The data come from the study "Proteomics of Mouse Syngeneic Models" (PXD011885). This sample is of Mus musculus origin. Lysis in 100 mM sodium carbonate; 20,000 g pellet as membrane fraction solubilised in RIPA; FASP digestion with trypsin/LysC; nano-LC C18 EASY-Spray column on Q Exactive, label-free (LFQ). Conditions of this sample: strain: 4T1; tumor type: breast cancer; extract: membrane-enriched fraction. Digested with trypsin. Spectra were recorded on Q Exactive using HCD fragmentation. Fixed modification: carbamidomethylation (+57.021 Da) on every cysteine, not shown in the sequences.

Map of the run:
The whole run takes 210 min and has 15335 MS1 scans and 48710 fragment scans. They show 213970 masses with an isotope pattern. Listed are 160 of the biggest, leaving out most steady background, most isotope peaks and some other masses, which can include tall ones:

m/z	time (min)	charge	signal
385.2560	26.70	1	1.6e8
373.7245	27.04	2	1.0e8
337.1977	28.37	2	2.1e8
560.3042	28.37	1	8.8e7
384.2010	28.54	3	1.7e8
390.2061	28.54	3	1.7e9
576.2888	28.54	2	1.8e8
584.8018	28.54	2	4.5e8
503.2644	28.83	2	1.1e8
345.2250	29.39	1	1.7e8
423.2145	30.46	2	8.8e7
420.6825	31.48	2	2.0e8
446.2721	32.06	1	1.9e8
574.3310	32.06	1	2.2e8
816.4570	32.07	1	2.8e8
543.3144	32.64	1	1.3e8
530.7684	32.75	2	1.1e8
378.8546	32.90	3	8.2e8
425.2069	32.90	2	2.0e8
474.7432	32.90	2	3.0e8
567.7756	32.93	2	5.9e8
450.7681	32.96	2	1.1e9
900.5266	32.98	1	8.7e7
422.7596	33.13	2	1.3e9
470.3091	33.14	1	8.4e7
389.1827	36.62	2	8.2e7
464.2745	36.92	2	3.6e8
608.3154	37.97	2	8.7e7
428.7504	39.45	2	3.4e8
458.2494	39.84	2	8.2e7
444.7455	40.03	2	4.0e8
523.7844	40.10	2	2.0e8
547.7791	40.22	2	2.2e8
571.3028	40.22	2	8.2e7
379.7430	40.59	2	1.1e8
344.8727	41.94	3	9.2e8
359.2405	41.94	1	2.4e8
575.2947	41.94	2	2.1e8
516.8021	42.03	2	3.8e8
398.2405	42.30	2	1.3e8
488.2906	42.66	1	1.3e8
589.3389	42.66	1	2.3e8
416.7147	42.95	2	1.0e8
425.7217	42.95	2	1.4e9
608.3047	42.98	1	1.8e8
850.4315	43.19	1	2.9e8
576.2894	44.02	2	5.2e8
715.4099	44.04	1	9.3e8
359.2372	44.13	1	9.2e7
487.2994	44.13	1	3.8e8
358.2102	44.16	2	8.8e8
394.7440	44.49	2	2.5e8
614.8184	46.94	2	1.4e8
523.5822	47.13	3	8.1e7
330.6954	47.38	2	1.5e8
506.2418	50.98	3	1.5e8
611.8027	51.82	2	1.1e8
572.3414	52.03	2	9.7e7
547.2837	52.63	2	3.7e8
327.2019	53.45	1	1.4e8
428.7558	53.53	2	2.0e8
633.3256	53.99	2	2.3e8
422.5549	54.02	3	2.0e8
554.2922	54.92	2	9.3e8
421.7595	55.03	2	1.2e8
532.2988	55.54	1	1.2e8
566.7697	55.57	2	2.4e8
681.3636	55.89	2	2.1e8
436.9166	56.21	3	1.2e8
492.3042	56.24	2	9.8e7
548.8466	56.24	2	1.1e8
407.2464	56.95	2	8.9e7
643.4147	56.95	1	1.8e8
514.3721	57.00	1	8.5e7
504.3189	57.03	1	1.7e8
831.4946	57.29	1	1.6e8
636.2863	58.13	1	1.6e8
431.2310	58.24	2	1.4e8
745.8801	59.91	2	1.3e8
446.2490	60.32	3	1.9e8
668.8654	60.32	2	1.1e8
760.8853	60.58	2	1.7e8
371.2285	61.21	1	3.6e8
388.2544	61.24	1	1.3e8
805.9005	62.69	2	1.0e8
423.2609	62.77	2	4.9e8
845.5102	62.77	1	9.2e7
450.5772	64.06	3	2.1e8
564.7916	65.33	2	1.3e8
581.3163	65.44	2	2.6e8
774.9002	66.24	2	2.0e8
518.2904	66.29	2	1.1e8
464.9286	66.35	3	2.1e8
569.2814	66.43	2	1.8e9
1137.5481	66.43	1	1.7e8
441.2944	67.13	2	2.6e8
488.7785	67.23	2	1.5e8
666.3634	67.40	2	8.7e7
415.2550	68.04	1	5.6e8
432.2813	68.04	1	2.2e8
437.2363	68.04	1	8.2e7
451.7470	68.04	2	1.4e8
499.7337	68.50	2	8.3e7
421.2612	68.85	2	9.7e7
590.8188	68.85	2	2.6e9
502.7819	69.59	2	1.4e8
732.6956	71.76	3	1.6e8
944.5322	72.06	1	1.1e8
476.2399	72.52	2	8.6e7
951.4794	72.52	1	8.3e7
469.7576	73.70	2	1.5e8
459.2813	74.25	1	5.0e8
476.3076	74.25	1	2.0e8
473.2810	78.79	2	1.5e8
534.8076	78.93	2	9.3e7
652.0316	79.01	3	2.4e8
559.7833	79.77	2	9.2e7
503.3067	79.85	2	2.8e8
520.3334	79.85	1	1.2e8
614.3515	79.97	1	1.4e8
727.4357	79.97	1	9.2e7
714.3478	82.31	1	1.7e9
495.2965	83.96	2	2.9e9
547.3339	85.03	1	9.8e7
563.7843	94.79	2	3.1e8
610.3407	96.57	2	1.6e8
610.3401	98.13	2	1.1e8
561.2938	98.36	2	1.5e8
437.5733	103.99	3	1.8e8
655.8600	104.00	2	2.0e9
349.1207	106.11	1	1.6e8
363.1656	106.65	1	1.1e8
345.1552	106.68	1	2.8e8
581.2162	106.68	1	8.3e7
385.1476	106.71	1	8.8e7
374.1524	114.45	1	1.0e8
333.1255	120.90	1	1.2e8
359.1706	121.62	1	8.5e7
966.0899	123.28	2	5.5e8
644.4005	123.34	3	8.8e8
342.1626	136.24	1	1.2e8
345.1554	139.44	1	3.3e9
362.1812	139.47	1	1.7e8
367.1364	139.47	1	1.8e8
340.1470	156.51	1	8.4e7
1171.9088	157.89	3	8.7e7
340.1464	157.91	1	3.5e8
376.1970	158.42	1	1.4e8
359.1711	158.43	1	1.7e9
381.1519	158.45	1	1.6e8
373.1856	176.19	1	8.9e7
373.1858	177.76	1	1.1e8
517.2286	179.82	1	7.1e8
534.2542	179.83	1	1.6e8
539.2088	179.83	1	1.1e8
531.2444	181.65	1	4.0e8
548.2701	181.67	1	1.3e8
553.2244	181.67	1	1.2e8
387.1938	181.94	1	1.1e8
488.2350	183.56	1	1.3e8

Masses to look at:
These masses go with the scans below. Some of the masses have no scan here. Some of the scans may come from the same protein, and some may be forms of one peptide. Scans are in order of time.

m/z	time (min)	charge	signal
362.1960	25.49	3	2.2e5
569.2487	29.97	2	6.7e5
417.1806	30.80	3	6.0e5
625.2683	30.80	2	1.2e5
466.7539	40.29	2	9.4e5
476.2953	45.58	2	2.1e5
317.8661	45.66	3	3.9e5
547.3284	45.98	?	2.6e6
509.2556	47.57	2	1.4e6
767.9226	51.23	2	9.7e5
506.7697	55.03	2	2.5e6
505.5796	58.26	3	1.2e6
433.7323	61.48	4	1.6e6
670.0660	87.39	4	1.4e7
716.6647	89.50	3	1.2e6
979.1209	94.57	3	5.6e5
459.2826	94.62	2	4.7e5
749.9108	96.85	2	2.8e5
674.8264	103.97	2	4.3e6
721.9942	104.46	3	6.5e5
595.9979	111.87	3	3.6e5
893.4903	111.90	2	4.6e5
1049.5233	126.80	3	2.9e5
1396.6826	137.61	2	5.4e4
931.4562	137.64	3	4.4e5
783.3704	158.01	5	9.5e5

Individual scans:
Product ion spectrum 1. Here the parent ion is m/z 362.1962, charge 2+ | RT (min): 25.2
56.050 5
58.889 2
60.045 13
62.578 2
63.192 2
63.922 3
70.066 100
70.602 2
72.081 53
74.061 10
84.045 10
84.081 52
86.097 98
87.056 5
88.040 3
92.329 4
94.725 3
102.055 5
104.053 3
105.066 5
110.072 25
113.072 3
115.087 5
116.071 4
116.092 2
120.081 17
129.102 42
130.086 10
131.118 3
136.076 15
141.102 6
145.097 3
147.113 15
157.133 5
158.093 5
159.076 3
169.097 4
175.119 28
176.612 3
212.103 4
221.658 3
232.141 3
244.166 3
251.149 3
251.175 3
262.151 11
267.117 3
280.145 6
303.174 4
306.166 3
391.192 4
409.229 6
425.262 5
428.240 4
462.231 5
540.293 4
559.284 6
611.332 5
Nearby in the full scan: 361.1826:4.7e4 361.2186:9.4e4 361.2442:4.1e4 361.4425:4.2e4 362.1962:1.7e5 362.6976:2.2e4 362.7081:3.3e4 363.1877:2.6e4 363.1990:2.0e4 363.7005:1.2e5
Sequence: unknown

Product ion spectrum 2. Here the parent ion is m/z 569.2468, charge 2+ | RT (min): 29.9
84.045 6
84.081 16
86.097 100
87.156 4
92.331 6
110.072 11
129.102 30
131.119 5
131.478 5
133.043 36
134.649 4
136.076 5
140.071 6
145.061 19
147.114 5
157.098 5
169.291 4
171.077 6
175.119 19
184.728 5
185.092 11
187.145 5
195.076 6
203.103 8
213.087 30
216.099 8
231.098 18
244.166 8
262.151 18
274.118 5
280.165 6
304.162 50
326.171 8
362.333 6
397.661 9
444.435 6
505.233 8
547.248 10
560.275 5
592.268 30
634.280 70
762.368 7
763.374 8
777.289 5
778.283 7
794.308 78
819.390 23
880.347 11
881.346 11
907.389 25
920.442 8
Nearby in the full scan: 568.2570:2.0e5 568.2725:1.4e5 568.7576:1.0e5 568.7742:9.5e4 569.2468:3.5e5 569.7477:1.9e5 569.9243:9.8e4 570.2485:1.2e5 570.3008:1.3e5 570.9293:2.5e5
Sequence: ETICSQDER [almost certain, 99%]
Protein: Coronin-1C (Coro1c, Q9WUM4)
Marked peaks: {"175.119": "y1 +R", "304.162": "y2 +E", "547.248": "y4 +QD", "634.280": "y5 +S", "794.308": "y6 +C", "397.661": "y6^2", "907.389": "y7 +I", "231.098": "b2 +ET", "777.289": "y6-NH3", "213.087": "b2-H2O", "326.171": "b3-H2O", "203.103": "a2", "84.045": "imm. E-H2O", "86.097": "imm. L/I", "133.043": "imm. C(cam)"}
Probable second peptide in the scan: SGATGGLSGGESR [z=2] - b2 145.061, b3 216.099, y2 262.151, y5 505.233, y6 592.268, y10 920.442

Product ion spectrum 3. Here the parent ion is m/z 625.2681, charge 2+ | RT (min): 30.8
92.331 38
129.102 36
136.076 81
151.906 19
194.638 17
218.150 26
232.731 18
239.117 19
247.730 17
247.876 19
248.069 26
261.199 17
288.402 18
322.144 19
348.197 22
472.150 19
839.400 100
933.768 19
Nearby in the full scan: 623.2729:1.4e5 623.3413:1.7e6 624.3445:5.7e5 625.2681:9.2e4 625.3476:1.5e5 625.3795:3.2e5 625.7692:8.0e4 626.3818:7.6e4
Sequence: CSYPVHDESR [highly likely, 90%]
Protein: LHFPL tetraspan subfamily member 6 protein (Lhfpl6, Q8BM86)
Marked peaks: {"322.144": "y5^2", "839.400": "y7 +PV", "248.069": "b2 +CS", "136.076": "imm. Y"}

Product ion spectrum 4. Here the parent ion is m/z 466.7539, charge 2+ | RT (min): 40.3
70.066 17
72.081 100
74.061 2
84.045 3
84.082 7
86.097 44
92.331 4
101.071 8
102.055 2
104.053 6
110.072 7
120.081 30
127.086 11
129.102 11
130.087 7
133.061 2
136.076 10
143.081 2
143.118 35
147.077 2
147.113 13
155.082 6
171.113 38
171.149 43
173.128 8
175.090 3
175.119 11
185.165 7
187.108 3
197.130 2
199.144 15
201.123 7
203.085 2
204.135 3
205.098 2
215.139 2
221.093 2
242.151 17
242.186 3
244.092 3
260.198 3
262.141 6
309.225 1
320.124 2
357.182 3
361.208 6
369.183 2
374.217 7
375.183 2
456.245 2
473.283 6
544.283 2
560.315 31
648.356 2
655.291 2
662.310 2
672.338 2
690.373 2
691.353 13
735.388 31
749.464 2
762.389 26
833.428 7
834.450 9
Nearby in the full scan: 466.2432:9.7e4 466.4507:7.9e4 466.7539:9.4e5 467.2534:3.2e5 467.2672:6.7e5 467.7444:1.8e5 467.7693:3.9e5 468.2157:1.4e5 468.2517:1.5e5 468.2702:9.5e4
Sequence: VAAMSVAQR [almost certain, 99%]
Protein: ATP-dependent RNA helicase DHX15 (Dhx15, O35286)
Marked peaks: {"175.119": "y1 +R", "374.217": "y3 +AQ", "473.283": "y4 +V", "560.315": "y5 +S", "691.353": "y6 +M", "762.389": "y7 +A", "833.428": "y8 +A", "171.113": "b2 +VA", "242.151": "b3 +A", "143.118": "a2", "143.081": "int(AA)", "175.090": "int(AM-CO)", "187.108": "int(SV)", "203.085": "int(AM)", "72.081": "imm. V", "84.045": "imm. Q-NH3", "101.071": "imm. Q", "104.053": "imm. M"}

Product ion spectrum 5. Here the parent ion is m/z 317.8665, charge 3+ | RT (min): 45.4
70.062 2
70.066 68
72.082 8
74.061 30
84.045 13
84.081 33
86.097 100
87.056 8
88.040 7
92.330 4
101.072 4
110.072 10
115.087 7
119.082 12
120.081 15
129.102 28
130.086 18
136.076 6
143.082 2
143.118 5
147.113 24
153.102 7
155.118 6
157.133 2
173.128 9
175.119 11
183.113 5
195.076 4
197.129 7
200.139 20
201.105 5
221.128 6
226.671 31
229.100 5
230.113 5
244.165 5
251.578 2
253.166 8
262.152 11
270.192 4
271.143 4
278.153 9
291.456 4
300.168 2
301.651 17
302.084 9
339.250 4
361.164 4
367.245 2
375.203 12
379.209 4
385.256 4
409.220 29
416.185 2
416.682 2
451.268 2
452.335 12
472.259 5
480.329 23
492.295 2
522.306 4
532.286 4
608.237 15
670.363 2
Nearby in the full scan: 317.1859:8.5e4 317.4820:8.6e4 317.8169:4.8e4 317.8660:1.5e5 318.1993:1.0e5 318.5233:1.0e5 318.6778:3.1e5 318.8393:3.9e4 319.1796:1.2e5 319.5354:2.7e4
Sequence: IRPLPPMK [almost certain, 99%]
Protein: Large ribosomal subunit protein uL2m (Mrpl2, Q9D773)
Marked peaks: {"147.113": "y1 +K", "74.061": "y1^2", "278.153": "y2 +M", "375.203": "y3 +P", "472.259": "y4 +P", "270.192": "b2 +IR", "367.245": "b3 +P", "480.329": "b4 +L", "129.102": "y1-H2O", "130.086": "y1-NH3", "253.166": "b2-NH3", "175.119": "b3-H2O^2", "339.250": "a3", "452.335": "a4", "201.105": "int(PM-CO)", "229.100": "int(PM)", "70.066": "imm. P", "84.081": "imm. K-NH3", "86.097": "imm. L/I"}

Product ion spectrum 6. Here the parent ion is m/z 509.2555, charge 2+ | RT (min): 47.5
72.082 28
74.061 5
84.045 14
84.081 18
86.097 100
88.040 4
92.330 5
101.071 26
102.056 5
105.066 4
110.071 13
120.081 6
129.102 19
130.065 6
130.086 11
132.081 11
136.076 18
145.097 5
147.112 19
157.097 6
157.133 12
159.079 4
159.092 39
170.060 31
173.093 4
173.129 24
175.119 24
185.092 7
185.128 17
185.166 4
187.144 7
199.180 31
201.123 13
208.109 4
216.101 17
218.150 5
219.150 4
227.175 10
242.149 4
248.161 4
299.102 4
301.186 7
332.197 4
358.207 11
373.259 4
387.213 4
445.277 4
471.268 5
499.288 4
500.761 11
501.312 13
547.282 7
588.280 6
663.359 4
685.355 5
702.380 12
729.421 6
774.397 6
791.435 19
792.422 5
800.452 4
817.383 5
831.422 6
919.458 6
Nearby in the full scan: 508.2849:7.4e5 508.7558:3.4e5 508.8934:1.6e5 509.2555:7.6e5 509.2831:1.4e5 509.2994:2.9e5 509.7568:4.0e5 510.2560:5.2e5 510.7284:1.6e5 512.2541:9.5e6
Sequence: WEQELNAK [almost certain, 99%]
Protein: Histone-lysine N-methyltransferase SUV39H1 (Suv39h1, O54864)
Marked peaks: {"147.112": "y1 +K", "218.150": "y2 +A", "332.197": "y3 +N", "445.277": "y4 +L", "702.380": "y6 +QE", "831.422": "y7 +E", "129.102": "y1-H2O", "130.086": "y1-NH3", "201.123": "y2-NH3", "685.355": "y6-NH3", "84.045": "imm. E-H2O", "84.081": "imm. K-NH3", "86.097": "imm. L/I", "101.071": "imm. Q", "102.056": "imm. E", "159.092": "imm. W"}

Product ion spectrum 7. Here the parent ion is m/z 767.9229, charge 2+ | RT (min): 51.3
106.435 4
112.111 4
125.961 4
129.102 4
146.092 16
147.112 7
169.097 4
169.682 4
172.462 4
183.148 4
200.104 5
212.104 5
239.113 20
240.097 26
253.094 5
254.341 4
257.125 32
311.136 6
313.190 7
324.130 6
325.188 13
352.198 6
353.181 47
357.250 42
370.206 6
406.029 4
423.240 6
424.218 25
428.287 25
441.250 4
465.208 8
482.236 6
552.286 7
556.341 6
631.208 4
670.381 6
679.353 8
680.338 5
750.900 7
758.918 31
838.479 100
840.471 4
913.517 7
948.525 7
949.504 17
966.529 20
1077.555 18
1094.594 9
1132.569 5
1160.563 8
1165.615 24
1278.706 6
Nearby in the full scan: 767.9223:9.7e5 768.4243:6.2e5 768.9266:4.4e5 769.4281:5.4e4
Sequence: QQLAQQPANGAAPLK [almost certain, 99%]
Protein: 28S rRNA (cytosine-C(5))-methyltransferase (Nop2, Q922K7)
Marked peaks: {"147.112": "y1 +K", "357.250": "y3 +PL", "428.287": "y4 +A", "556.341": "y6 +GA", "670.381": "y7 +N", "838.479": "y9 +PA", "966.529": "y10 +Q", "1094.594": "y11 +Q", "1165.615": "y12 +A", "1278.706": "y13 +L", "257.125": "b2 +QQ", "370.206": "b3 +L", "441.250": "b4 +A", "129.102": "y1-H2O", "949.504": "y10-NH3", "1077.555": "y11-NH3", "239.113": "b2-H2O", "240.097": "b2-NH3", "352.198": "b3-H2O", "353.181": "b3-NH3", "423.240": "b4-H2O", "424.218": "b4-NH3", "552.286": "b5-NH3", "679.353": "b6-H2O", "680.338": "b6-NH3", "1160.563": "b12-H2O", "758.918": "precursor-H2O^2", "169.097": "int(PA)", "200.104": "int(AQ)", "482.236": "int(PANGAA)"}

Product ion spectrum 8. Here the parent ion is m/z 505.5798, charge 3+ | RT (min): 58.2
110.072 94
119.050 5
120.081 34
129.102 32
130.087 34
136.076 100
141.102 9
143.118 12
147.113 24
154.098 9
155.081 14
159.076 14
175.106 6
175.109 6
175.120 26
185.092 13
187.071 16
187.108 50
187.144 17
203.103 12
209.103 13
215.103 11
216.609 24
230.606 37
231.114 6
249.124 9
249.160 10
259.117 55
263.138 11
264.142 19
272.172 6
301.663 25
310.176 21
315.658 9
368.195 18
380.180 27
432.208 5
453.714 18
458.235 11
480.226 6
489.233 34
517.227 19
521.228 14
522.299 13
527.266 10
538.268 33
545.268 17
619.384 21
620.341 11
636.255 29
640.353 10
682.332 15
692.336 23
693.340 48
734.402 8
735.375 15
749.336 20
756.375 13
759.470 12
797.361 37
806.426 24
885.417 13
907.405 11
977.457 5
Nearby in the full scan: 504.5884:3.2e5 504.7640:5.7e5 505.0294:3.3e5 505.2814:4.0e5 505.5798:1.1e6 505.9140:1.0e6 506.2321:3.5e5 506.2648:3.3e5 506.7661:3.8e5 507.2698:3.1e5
Sequence: HAGGHGIEFAPMYK [almost certain, 99%]
Protein: Discoidin domain-containing receptor 2 (Ddr2, Q62371)
Marked peaks: {"147.113": "y1 +K", "310.176": "y2 +Y", "538.268": "y4 +PM", "756.375": "y6 +FA", "885.417": "y7 +E", "209.103": "b2 +HA", "230.606": "b5^2 +GGH", "517.227": "b6 +G", "259.117": "b6^2", "315.658": "b7^2 +I", "380.180": "b8^2 +E", "453.714": "b9^2 +F", "977.457": "b10 +A", "489.233": "b10^2", "129.102": "y1-H2O", "130.087": "y1-NH3", "480.226": "b10-H2O^2", "110.072": "imm. H", "120.081": "imm. F", "136.076": "imm. Y"}

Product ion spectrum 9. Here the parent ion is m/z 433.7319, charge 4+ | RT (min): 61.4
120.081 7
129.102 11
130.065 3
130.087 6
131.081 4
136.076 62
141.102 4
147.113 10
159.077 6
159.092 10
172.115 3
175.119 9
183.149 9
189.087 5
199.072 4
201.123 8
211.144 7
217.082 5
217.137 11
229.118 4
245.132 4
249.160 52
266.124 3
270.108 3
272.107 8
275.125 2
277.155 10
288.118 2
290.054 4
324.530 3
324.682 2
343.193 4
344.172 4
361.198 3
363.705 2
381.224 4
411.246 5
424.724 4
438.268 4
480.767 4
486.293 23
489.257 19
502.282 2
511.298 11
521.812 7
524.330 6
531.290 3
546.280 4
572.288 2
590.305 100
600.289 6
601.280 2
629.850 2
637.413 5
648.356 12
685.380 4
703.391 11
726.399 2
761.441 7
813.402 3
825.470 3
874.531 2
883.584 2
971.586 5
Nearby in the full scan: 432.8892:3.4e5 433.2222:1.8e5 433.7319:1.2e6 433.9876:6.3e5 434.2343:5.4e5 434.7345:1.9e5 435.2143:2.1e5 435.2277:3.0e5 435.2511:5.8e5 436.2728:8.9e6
Sequence: GTMIASEAPLLHHQVK [highly likely, 90%]
Protein: Large ribosomal subunit protein uL24m (Mrpl24, Q9CQ06)
Marked peaks: {"147.113": "y1 +K", "511.298": "y4 +HQV", "648.356": "y5 +H", "324.682": "y5^2", "761.441": "y6 +L", "381.224": "y6^2", "874.531": "y7 +L", "971.586": "y8 +P", "486.293": "y8^2", "324.530": "y8^3", "521.812": "y9^2 +A", "629.850": "y11^2 +SE", "159.077": "b2 +GT", "129.102": "y1-H2O", "130.087": "y1-NH3", "272.107": "b3-H2O", "131.081": "a2", "270.108": "int(ASE-H2O)", "288.118": "int(ASE)", "726.399": "int(PLLHHQ)"}

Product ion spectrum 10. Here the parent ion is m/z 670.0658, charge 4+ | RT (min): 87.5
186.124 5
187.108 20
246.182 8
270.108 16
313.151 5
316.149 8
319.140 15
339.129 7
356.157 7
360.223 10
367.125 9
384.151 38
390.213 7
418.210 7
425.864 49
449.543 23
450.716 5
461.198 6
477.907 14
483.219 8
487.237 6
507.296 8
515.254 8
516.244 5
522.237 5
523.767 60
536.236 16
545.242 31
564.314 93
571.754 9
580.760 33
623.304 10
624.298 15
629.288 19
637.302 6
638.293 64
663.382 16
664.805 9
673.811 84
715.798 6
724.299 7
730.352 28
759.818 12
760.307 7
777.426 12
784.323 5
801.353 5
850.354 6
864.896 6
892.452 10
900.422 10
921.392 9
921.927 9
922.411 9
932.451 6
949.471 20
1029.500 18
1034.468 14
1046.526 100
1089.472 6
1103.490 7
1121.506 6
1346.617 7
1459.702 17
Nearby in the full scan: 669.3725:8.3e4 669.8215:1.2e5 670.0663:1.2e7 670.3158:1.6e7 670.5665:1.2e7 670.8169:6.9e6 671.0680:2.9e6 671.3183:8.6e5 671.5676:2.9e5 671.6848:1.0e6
Sequence: unknown

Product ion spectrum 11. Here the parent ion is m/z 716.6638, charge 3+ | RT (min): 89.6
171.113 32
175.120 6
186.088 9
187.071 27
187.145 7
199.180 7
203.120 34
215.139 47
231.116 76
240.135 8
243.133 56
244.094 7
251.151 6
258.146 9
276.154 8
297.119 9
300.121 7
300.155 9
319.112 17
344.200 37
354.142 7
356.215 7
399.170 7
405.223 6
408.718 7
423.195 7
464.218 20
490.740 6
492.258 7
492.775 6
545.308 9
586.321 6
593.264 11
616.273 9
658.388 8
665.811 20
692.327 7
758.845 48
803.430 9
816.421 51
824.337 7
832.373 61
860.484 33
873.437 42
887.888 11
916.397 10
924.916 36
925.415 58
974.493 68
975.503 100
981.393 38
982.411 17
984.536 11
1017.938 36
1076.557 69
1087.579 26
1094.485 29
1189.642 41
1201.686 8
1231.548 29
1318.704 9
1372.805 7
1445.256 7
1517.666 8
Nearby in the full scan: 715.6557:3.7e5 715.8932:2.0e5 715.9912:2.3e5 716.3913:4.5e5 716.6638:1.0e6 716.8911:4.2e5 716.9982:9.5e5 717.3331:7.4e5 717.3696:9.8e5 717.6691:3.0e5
Sequence: LGEGQFGEVHLCEVEGMEK [almost certain, 99%]
Protein: Discoidin domain-containing receptor 2 (Ddr2, Q62371)
Marked peaks: {"276.154": "y2 +EK", "464.218": "y4 +GM", "593.264": "y5 +E", "692.327": "y6 +V", "981.393": "y8 +CE", "1094.485": "y9 +L", "1231.548": "y10 +H", "616.273": "y10^2", "665.811": "y11^2 +V", "758.845": "y13^2 +GE", "832.373": "y14^2 +F", "924.916": "y16^2 +GQ", "1017.938": "y18^2 +GE", "171.113": "b2 +LG", "300.155": "b3 +E", "258.146": "y2-H2O", "887.888": "y15-NH3^2", "916.397": "y16-NH3^2", "244.094": "int(GEG)", "423.195": "int(GEVH)", "925.415": "y16^2 iso1"}
Probable second peptide in the scan: IELTDTTLEQIR [z=2] - y1 175.120, b2 243.133, b3 356.215, y5 658.388, y7 860.484, y8 975.503, y9 1076.557, y10 1189.642

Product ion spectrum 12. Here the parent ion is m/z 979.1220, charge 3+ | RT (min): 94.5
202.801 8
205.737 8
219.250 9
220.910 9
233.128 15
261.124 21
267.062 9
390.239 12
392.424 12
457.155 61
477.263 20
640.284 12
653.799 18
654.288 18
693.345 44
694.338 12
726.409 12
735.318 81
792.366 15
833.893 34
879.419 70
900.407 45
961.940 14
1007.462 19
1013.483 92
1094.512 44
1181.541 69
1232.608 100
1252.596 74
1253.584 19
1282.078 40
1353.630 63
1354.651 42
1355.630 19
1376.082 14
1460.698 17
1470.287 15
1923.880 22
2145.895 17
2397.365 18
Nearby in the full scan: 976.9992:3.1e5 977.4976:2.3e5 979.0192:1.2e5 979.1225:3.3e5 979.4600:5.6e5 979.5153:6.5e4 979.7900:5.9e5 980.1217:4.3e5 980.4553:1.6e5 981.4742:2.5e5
Sequence: YPLGMSGGHIPDEDITASSQWSESTAAK [highly likely, 90%]
Protein: Discoidin domain-containing receptor 2 (Ddr2, Q62371)
Marked peaks: {"390.239": "y4", "477.263": "y5 +S", "693.345": "y7 +SE", "879.419": "y8 +W", "1007.462": "y9 +Q", "1094.512": "y10 +S", "1181.541": "y11 +S", "1252.596": "y12 +A", "1353.630": "y13 +T", "961.940": "y18^2", "261.124": "b2 +YP", "900.407": "b9", "1013.483": "b10 +I", "735.318": "b14^2", "233.128": "a2", "457.155": "int(PDED)"}

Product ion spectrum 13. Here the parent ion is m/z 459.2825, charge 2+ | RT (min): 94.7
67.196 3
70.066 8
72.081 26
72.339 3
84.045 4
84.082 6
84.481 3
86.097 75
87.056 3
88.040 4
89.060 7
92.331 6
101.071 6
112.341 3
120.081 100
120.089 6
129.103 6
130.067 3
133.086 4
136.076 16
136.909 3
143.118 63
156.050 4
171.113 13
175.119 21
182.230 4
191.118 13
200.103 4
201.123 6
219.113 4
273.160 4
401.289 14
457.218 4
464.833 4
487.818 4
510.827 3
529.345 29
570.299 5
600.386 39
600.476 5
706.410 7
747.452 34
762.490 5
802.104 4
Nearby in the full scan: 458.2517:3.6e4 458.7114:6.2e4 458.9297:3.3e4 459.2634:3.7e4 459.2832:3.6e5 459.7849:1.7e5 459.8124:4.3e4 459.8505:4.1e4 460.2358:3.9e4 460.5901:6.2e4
Sequence: GLFAQLIR [almost certain, 99%]
Protein: Solute carrier family 25 member 33 (Slc25a33, Q3TZX3)
Marked peaks: {"175.119": "y1 +R", "401.289": "y3 +LI", "529.345": "y4 +Q", "600.386": "y5 +A", "747.452": "y6 +F", "171.113": "b2 +GL", "143.118": "a2", "191.118": "int(FA-CO)", "200.103": "int(AQ)", "219.113": "int(FA)", "84.045": "imm. Q-NH3", "86.097": "imm. L/I", "101.071": "imm. Q", "120.081": "imm. F"}

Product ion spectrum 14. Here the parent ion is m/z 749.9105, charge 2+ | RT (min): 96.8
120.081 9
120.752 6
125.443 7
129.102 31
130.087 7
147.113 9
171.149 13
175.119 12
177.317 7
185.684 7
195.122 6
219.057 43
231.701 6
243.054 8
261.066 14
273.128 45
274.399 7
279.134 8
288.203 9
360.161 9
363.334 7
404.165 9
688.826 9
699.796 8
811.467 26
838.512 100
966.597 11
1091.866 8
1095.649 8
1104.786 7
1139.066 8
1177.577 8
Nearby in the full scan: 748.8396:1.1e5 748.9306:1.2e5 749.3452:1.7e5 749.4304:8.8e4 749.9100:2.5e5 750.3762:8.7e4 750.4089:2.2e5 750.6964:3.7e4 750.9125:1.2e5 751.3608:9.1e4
Sequence: [+42.0106]-MVMEKPSPLLVGR [highly likely, 90%]
Protein: Ras GTPase-activating protein-binding protein 1 (G3bp1, P97855) (or a close relative)
Marked peaks: {"175.119": "y1 +R", "838.512": "y8", "966.597": "y9 +K", "1095.649": "y10 +E", "273.128": "b2 +[+42.0106]-MV", "404.165": "b3 +M"}

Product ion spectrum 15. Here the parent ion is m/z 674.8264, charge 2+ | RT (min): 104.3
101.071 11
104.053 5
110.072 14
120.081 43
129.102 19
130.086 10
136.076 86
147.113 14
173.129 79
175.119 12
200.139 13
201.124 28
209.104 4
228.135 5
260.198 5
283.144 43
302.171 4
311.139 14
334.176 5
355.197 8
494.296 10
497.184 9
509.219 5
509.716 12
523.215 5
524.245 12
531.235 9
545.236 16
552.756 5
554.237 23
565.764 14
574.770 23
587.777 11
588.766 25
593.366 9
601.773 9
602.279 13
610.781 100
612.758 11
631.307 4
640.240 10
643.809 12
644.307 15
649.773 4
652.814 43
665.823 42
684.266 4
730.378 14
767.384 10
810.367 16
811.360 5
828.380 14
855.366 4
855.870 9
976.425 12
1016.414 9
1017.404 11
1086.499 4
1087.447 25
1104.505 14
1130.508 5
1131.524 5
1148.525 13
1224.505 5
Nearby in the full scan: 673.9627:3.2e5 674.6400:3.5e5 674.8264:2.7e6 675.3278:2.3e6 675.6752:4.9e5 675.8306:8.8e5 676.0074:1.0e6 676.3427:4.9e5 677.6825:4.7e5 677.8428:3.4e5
Sequence: no confident match

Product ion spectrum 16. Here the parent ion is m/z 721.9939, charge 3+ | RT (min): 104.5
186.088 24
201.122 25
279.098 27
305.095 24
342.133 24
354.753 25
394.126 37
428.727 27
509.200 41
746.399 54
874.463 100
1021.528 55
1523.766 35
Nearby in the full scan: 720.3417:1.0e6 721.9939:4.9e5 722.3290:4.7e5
Sequence: YDDIEETNYFQQASELAK [highly likely, 90%]
Protein: NADH-ubiquinone oxidoreductase 75 kDa subunit, mitochondrial (Ndufs1, Q91VD9)
Marked peaks: {"746.399": "y7", "874.463": "y8 +Q", "1021.528": "y9 +F", "279.098": "b2 +YD", "394.126": "b3 +D", "201.122": "y2-NH3", "428.727": "y8-H2O^2"}

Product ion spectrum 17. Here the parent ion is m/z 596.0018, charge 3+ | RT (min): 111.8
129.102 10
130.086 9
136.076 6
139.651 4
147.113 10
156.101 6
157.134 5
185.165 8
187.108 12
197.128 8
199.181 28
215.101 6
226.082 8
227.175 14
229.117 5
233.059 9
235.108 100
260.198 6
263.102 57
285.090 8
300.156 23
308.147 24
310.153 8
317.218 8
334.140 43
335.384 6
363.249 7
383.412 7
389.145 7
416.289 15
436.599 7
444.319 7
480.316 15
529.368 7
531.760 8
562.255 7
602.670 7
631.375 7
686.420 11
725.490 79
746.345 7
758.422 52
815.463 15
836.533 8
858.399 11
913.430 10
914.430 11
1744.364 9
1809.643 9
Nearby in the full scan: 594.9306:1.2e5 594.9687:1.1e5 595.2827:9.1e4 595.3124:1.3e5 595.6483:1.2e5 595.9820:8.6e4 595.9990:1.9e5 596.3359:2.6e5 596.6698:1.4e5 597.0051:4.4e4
Sequence: DFALDVSANQPVLVAVK [highly likely, 90%]
Protein: Discoidin domain-containing receptor 2 (Ddr2, Q62371)
Marked peaks: {"147.113": "y1 +K", "317.218": "y3 +AV", "416.289": "y4 +V", "529.368": "y5 +L", "725.490": "y7 +PV", "363.249": "y7^2", "263.102": "b2 +DF", "334.140": "b3 +A", "562.255": "b5 +LD", "129.102": "y1-H2O", "130.086": "y1-NH3", "836.533": "y8-NH3", "235.108": "a2", "187.108": "int(VS)", "197.128": "int(PV)", "215.101": "int(DV)", "229.117": "int(LD)", "300.156": "int(ALD)", "480.316": "int(PVLVA)"}

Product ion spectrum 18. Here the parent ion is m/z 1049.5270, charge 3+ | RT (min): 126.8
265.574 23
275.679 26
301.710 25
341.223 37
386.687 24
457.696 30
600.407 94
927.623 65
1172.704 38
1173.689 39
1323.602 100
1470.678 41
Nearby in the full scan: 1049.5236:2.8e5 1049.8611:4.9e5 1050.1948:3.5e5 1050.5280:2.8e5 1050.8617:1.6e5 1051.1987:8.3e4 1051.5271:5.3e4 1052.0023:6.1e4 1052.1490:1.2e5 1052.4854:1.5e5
Sequence: LVTVHQGESEDGAFTECNNMTLINLLLK [about even, 60%]
Protein: UDP-N-acetylglucosamine--dolichyl-phosphate N-acetylglucosaminephosphotransferase (Dpagt1, P42867), if the peptide is right
Marked peaks: {"600.407": "y5", "927.623": "y8 +TLI", "1172.704": "y10 +NM", "1323.602": "b13", "1470.678": "b14 +F"}

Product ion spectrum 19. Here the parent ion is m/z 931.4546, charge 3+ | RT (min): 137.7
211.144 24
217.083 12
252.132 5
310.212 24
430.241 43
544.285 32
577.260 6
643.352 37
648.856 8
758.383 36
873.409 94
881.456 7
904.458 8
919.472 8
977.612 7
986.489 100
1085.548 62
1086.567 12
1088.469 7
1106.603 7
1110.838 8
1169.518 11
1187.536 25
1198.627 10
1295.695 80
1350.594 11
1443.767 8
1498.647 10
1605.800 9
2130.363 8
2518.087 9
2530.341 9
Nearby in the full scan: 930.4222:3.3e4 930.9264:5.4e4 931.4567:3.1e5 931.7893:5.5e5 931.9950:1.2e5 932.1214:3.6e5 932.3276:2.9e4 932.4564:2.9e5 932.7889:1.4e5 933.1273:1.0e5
Sequence: SEASEWEPTAVYFPLVLDDVNPSAR [almost certain, 99%]
Protein: Discoidin domain-containing receptor 2 (Ddr2, Q62371)
Marked peaks: {"430.241": "y4", "544.285": "y5 +N", "643.352": "y6 +V", "758.383": "y7 +D", "873.409": "y8 +D", "986.489": "y9 +L", "1085.548": "y10 +V", "1198.627": "y11 +L", "1295.695": "y12 +P", "1605.800": "y14 +YF", "217.083": "b2 +SE", "1088.469": "b10", "1187.536": "b11 +V", "1350.594": "b12 +Y", "1169.518": "b11-H2O", "211.144": "int(PL)", "310.212": "int(PLV)"}

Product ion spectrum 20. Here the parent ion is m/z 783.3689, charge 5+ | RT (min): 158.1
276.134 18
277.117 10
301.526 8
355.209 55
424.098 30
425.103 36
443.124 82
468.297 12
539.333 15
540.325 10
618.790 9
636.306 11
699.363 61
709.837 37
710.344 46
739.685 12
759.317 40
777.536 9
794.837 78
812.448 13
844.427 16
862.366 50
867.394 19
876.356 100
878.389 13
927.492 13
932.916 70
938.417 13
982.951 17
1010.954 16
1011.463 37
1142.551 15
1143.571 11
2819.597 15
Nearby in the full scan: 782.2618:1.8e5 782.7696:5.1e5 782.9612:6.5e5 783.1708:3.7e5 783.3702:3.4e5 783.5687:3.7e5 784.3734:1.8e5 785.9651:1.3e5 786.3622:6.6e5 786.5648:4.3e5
Sequence: none found

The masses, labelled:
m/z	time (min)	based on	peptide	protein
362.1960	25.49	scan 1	no label	-
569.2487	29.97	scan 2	ETICSQDER	Coro1c
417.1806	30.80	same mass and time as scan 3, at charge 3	CSYPVHDESR	Lhfpl6
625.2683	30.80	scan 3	CSYPVHDESR	Lhfpl6
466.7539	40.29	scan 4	VAAMSVAQR	Dhx15
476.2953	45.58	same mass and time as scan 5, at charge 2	IRPLPPMK	Mrpl2
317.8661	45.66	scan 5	IRPLPPMK	Mrpl2
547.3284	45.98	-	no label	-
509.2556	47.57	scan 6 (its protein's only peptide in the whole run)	WEQELNAK	Suv39h1 (rests on one peptide)
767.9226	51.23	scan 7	QQLAQQPANGAAPLK	Nop2
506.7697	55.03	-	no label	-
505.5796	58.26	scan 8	HAGGHGIEFAPMYK	Ddr2
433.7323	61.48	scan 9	GTMIASEAPLLHHQVK	Mrpl24
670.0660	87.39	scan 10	no label	-
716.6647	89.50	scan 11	LGEGQFGEVHLCEVEGMEK	Ddr2
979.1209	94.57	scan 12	YPLGMSGGHIPDEDITASSQWSESTAAK	Ddr2
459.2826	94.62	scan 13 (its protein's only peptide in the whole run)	GLFAQLIR	Slc25a33 (rests on one peptide)
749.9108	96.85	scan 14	[+42.0106]-MVMEKPSPLLVGR	G3bp1 (or a close relative)
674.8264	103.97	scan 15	no label	-
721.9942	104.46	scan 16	YDDIEETNYFQQASELAK	Ndufs1
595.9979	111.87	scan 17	DFALDVSANQPVLVAVK	Ddr2
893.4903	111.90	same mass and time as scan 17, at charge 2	DFALDVSANQPVLVAVK	Ddr2
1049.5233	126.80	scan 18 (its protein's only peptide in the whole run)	LVTVHQGESEDGAFTECNNMTLINLLLK (uncertain)	Dpagt1, if the peptide is right (rests on one peptide)
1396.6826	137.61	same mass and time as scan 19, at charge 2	SEASEWEPTAVYFPLVLDDVNPSAR	Ddr2
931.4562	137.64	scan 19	SEASEWEPTAVYFPLVLDDVNPSAR	Ddr2
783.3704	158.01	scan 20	no label	-

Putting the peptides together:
- Scans 8, 11, 12, 17 and 19: 5 peptides of Discoidin domain-containing receptor 2 (Ddr2, Q62371). These scans cover residues 32-59, 106-119, 308-332, 569-587 and 592-608 of its 854 residues.